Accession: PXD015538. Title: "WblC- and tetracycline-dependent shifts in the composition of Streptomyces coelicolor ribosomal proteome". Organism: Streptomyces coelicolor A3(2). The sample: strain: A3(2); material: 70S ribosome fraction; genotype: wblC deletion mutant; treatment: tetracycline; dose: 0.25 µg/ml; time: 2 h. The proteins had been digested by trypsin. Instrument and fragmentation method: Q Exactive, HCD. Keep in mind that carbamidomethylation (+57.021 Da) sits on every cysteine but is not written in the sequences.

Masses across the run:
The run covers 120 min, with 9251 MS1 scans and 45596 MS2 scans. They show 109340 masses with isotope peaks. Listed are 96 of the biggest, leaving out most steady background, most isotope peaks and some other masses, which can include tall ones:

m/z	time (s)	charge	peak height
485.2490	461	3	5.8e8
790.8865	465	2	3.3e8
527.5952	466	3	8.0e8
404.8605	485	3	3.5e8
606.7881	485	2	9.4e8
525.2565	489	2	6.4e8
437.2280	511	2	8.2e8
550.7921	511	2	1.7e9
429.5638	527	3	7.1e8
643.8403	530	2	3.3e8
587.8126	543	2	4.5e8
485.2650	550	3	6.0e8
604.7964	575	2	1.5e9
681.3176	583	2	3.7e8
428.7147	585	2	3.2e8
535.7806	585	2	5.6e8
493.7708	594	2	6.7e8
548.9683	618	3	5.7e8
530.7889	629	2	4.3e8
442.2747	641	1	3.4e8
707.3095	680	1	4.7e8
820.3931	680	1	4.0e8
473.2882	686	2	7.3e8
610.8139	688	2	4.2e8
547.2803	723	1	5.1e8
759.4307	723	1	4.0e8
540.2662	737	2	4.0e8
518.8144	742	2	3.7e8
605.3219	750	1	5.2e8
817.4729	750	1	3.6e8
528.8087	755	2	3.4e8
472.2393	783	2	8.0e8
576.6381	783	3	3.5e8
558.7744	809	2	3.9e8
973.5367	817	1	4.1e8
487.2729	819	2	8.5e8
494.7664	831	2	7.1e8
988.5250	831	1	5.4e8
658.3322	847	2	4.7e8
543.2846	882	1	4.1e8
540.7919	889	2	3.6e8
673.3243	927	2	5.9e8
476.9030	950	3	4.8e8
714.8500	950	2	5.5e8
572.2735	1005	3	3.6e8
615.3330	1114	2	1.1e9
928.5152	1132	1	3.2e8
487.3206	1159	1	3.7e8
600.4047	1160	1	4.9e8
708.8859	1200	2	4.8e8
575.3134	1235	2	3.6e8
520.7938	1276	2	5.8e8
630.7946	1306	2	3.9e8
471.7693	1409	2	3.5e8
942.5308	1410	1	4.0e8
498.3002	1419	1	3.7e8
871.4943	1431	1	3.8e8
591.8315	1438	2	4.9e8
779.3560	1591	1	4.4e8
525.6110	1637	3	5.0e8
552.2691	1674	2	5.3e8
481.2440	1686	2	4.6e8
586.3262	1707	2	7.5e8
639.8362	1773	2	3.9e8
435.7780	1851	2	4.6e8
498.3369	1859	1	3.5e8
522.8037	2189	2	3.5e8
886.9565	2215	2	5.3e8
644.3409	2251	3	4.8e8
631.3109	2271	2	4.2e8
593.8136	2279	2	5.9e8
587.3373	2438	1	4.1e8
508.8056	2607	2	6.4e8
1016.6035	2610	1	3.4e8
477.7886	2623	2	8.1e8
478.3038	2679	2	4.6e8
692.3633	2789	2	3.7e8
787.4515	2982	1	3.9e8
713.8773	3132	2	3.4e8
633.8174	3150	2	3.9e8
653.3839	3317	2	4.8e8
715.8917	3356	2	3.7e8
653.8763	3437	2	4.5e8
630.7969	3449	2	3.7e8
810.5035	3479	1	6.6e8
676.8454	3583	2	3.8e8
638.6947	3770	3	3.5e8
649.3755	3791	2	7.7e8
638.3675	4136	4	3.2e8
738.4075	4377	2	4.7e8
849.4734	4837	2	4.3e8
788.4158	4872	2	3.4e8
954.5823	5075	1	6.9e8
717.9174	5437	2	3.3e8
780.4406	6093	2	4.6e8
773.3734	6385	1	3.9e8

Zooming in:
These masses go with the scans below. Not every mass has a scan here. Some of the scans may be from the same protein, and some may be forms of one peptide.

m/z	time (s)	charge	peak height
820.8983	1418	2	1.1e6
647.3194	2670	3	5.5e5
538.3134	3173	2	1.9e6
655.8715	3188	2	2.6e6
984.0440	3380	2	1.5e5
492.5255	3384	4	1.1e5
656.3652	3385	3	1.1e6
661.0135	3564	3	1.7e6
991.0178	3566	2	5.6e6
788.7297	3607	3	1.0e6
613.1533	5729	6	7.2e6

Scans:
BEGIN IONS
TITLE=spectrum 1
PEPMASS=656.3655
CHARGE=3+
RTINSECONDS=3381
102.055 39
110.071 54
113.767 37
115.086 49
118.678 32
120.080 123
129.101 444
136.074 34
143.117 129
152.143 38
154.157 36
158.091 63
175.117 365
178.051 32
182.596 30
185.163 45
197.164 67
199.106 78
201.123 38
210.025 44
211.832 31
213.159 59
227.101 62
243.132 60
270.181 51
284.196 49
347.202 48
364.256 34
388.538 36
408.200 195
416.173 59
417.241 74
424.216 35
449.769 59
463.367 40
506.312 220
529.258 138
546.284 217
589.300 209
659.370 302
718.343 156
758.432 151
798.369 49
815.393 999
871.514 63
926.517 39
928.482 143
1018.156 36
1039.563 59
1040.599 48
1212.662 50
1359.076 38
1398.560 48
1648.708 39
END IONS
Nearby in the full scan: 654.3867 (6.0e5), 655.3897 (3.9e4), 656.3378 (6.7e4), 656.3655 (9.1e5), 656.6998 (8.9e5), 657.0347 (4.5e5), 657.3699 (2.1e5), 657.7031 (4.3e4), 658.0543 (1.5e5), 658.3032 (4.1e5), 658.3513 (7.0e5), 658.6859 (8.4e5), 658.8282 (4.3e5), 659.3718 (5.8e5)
Peak annotations: y(1) +R 175.117, y(3) +TA 347.202, y(5) +NQ 589.300, y(6) +E 718.343, y(7) +P 815.393, y(7)++ 408.200, y(8) +L 928.482, b(4) 416.173, b(5) +I 529.258, b(9) 926.517, y(1)-NH3 158.091, y(7)-NH3 798.369, internal PE-CO 199.106, internal PE 227.101, internal VGL 270.181, internal GLL 284.196, E immonium 102.055
Top candidate: KGDDIKVGLLLPENQTAR (99%)
From: Solute-binding protein (SCO6009, O50503)

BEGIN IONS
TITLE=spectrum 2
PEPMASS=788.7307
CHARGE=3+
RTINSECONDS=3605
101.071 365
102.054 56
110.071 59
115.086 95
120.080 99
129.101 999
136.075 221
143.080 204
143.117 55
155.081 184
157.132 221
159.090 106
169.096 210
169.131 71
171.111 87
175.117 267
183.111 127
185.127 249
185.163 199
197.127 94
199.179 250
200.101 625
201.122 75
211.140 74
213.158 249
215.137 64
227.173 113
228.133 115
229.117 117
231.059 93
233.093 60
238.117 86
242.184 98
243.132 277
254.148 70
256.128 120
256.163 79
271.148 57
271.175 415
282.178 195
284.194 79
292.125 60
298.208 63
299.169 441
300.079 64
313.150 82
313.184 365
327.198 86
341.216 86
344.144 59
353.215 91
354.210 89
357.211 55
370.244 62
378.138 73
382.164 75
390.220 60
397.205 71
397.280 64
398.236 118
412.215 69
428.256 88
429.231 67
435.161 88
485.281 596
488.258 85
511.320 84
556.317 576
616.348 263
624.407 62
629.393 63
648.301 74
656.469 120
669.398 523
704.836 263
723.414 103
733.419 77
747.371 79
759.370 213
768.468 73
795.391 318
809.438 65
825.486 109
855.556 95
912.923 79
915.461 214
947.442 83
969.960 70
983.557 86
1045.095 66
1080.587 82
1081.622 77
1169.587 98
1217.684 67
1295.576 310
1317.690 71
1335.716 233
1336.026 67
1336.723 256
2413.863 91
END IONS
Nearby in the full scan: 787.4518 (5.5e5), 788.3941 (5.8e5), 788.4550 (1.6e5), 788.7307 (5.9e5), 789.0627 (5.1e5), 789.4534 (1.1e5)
Peak annotations: y(1) +R 175.117, y(5) 488.258, y(6) +K 616.348, y(9) +DTD 947.442, y(12) +GYQ 1295.576, y(12)++ 648.301, y(13)++ +I 704.836, y(17)++ 912.923, b(2) +IA 185.127, b(3) +Q 313.184, a(2) 157.132, Q immonium 101.071, Y immonium 136.075
Top candidate: IAQLLDDSVIGYQDTDKGNAAR as its M+1 isotope (90%)
From: ESAT-6-like protein (SCO5725, O86644)

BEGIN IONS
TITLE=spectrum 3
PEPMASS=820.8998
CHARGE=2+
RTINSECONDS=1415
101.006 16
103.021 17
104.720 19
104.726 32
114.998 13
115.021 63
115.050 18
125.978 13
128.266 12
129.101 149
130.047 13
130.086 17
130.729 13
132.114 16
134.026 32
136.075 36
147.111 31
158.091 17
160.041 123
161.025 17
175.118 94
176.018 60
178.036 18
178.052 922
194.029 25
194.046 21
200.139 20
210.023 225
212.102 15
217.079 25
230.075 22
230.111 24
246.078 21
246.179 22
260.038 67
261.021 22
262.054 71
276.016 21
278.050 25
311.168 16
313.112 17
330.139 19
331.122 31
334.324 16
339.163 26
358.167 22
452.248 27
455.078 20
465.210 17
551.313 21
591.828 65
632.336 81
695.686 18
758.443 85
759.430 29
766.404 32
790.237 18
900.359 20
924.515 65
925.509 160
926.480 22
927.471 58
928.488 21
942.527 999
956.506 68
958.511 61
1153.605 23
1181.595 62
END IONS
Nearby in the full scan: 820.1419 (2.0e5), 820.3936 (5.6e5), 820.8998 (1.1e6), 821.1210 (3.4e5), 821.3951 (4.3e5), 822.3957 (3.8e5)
Peak annotations: y(1) +K 147.111, y(2) +V 246.179, y(6) 766.404, y(11) 1181.595, b(2) +GG 115.050, b(3) +D 230.075, b(4) +T 331.122, y(1)-H2O 129.101, y(1)-NH3 130.086, b(4)-H2O 313.112, Y immonium 136.075
Top candidate: GGDTQGGSTITQQYVK as its M+1 isotope (85%)
From: Secreted penicillin-binding protein (SCO3901, Q9X8T7)

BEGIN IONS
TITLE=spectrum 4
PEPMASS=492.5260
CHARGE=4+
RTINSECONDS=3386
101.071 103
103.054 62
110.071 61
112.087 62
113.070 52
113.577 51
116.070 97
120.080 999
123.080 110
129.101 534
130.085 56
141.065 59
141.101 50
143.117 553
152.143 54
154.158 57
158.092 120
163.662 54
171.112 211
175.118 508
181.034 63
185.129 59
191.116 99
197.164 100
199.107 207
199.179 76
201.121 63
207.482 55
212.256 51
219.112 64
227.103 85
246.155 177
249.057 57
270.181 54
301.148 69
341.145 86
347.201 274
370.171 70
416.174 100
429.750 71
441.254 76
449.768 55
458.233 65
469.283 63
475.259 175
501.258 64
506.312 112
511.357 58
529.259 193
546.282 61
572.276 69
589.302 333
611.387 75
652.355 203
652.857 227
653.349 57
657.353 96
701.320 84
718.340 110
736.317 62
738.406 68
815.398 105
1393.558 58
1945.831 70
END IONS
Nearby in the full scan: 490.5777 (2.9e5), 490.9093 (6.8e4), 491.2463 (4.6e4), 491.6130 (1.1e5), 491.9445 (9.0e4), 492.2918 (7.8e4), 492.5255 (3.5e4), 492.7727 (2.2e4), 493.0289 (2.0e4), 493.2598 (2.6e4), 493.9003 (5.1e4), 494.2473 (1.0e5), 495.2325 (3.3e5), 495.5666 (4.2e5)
Same neutral mass as scan 1, at another charge and at about the same time. Shared peaks include that scan's b(4), b(5), y(1), y(3), y(5), y(6) and y(7).
Peak annotations: y(1) +R 175.118, y(2) +A 246.155, y(3) +T 347.201, y(4) +Q 475.259, y(5) +N 589.302, y(6) +E 718.340, y(7) +P 815.398, b(3) +KGD 301.148, b(4) +D 416.174, b(5) +I 529.259, b(6) +K 657.353, y(1)-NH3 158.092, y(4)-NH3 458.233, y(5)-NH3 572.276, y(6)-NH3 701.320, b(7)-H2O 738.406, internal VGL 270.181, internal PEN 341.145, Q immonium 101.071, R-NH3 immonium 112.087
Top candidate: KGDDIKVGLLLPENQTAR (99%)
From: Solute-binding protein (SCO6009, O50503)

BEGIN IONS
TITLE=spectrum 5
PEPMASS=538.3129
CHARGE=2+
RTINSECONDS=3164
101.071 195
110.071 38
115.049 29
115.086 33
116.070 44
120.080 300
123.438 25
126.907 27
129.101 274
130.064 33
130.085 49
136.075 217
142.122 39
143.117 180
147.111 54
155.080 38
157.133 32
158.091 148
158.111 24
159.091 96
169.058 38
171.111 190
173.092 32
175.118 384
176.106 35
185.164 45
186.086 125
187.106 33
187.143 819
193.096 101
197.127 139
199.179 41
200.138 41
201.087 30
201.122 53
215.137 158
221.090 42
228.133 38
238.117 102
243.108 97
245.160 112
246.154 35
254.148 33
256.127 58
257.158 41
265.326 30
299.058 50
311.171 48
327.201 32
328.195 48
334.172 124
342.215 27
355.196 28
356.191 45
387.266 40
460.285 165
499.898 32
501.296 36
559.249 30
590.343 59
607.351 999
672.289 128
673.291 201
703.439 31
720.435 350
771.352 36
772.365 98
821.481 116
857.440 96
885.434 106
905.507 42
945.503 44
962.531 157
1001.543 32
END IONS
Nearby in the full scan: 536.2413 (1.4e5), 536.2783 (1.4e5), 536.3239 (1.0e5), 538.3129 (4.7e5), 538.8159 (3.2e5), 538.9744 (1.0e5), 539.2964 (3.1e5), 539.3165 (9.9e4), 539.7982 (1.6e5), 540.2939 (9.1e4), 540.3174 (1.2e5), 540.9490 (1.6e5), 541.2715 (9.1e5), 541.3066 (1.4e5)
Peak annotations: y(1) +R 175.118, y(3) +LV 387.266, y(5) +GY 607.351, y(6) +I 720.435, y(8) +GQ 905.507, y(9) +G 962.531, b(2) +LG 171.111, b(3) +G 228.133, b(4) +Q 356.191, y(1)-NH3 158.091, y(2)-NH3 257.158, y(9)-NH3 945.503, a(2) 143.117, a(3) 200.138, a(4) 328.195, internal GGQ 243.108, internal IGY 334.172, Q immonium 101.071, Y immonium 136.075
Top candidate: LGGQIGYLVR (99%)
From: Secreted penicillin-binding protein (SCO3901, Q9X8T7)

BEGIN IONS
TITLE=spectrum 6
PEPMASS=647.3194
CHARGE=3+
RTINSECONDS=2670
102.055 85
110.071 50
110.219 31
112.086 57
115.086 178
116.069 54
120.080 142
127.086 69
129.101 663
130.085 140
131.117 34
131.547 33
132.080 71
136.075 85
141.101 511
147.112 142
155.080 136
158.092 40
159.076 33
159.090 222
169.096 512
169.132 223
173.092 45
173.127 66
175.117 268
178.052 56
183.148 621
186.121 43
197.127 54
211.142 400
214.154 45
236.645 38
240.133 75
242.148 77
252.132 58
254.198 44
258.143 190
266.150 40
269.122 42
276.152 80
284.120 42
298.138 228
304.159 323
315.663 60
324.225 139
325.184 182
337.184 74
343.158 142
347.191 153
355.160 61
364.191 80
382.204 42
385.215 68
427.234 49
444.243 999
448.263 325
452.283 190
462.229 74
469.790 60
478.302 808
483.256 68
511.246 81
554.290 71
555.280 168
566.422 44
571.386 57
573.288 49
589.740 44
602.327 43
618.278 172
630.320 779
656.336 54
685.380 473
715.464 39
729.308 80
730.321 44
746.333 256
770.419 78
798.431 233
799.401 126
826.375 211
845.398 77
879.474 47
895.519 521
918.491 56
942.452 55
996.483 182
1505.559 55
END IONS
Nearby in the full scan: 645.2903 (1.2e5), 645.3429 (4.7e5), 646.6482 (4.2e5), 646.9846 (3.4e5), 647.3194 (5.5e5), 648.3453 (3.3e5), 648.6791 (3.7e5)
Peak annotations: y(1) +R 175.117, y(2) +E 304.159, y(5) +AQD 618.278, y(6) +Q 746.333, y(7) +V 845.398, y(8) +P 942.452, b(7) 826.375, b(9) +LG 996.483, y(1)-NH3 158.092, y(6)-NH3 729.308, E immonium 102.055, R-NH3 immonium 112.086, W immonium 159.090
Top candidate: WGVRDPDLGPVQAQDER as its M+2 isotope (90%)
From: Secreted penicillin-binding protein (SCO3901, Q9X8T7)

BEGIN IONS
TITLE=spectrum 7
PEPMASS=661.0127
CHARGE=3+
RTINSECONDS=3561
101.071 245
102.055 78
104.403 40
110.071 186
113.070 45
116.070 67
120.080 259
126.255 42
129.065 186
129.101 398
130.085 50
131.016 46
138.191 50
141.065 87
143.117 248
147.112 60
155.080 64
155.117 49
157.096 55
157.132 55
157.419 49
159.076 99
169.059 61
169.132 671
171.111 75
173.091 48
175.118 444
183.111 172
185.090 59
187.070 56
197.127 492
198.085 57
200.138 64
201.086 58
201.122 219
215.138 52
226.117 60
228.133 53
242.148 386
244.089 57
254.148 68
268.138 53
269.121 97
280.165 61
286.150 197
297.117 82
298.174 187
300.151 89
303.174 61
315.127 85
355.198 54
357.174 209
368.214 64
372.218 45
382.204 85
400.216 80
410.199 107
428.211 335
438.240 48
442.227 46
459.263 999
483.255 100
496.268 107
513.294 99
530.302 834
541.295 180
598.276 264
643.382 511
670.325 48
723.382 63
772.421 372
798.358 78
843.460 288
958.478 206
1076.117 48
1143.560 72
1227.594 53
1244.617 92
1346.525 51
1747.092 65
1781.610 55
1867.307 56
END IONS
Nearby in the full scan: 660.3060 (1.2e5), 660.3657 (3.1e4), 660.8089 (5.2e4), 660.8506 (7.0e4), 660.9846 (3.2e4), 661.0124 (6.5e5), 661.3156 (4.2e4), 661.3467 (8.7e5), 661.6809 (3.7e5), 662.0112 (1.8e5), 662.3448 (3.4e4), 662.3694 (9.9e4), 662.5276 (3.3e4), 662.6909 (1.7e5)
Peak annotations: y(1) +R 175.118, y(2) +Q 303.174, y(4) +GV 459.263, y(5) +A 530.302, y(6) +L 643.382, y(7) +E 772.421, y(8) +A 843.460, y(9) +D 958.478, y(11) +GQ 1143.560, y(12) +T 1244.617, b(2) +AG 129.065, b(3) +I 242.148, b(5) +AD 428.211, b(6) +I 541.295, y(2)-NH3 286.150, y(12)-NH3 1227.594, b(5)-H2O 410.199, a(2) 101.071, a(5) 400.216, internal GV-CO 129.101, internal TG-H2O 141.065, internal GI-CO 143.117, internal GV 157.096, internal TG 159.076, internal PV-CO 169.132, internal GI 171.111, internal AE-CO 173.091, internal VT-H2O 183.111, internal AD 187.070, internal PV 197.127, internal VQ-CO 200.138, internal AE 201.086, internal VT 201.122, internal VQ 228.133, internal QD 244.089, internal PVT-H2O 280.165, internal PVT 298.174, internal IAD 300.151, internal QDA 315.127, internal PVTG 355.198, internal GIAD 357.174, internal PVTGQ 483.255, internal PVTGQD 598.276, E immonium 102.055
Top candidate: AGIADIPVTGQDAELAGVQR (99%)
From: Solute-binding protein (SCO6009, O50503)

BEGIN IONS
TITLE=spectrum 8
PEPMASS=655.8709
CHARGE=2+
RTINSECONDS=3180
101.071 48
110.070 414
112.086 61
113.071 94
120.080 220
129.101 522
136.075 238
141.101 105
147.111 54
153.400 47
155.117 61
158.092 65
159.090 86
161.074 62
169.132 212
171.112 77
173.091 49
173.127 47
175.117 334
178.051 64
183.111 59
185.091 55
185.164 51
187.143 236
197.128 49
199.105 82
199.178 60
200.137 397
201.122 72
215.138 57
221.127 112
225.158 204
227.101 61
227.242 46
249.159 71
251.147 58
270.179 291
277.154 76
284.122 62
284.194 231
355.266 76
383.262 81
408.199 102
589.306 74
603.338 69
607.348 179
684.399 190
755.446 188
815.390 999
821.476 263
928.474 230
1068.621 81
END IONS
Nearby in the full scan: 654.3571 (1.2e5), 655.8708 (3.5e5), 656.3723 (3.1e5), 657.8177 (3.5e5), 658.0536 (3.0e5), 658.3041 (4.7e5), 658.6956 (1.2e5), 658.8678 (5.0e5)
Against scan 1, the neutral mass is about 656.35 Da lighter. Recurring here: scan 1's y(1), y(5), y(7), y(7)++ and y(8).
Peak annotations: y(1) +R 175.117, y(5) 589.306, y(7) +PE 815.390, y(7)++ 408.199, y(8) +L 928.474, b(3) +VGL 270.179, b(4) +L 383.262, y(1)-NH3 158.092, a(2) 129.101, a(4) 355.266, internal GLL 284.194, Q immonium 101.071, R-NH3 immonium 112.086
Top candidate: VGLLLPENQTAR (90%)
From: Solute-binding protein (SCO6009, O50503)

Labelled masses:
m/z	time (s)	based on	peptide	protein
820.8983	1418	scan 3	GGDTQGGSTITQQYVK as its M+1 isotope	Secreted penicillin-binding protein (Q9X8T7)
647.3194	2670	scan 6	WGVRDPDLGPVQAQDER as its M+2 isotope	Secreted penicillin-binding protein (Q9X8T7)
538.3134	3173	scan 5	LGGQIGYLVR	Secreted penicillin-binding protein (Q9X8T7)
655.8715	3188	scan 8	VGLLLPENQTAR	Solute-binding protein (O50503)
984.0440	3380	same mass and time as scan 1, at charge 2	KGDDIKVGLLLPENQTAR	Solute-binding protein (O50503)
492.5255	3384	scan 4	KGDDIKVGLLLPENQTAR	Solute-binding protein (O50503)
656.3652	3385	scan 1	KGDDIKVGLLLPENQTAR	Solute-binding protein (O50503)
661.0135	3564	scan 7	AGIADIPVTGQDAELAGVQR	Solute-binding protein (O50503)
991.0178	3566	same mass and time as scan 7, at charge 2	AGIADIPVTGQDAELAGVQR	Solute-binding protein (O50503)
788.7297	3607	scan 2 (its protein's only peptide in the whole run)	IAQLLDDSVIGYQDTDKGNAAR as its M+1 isotope	ESAT-6-like protein (O86644) (rests on one peptide)
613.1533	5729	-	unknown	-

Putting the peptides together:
- Scans 1, 4, 7 and 8: 3 peptides of Solute-binding protein (SCO6009, O50503). These scans cover residues 43-60 and 257-276 of its 371 residues.
- Scans 3, 5 and 6: 3 peptides of Secreted penicillin-binding protein (SCO3901, Q9X8T7). These scans cover residues 122-137, 281-290 and 403-419 of its 795 residues.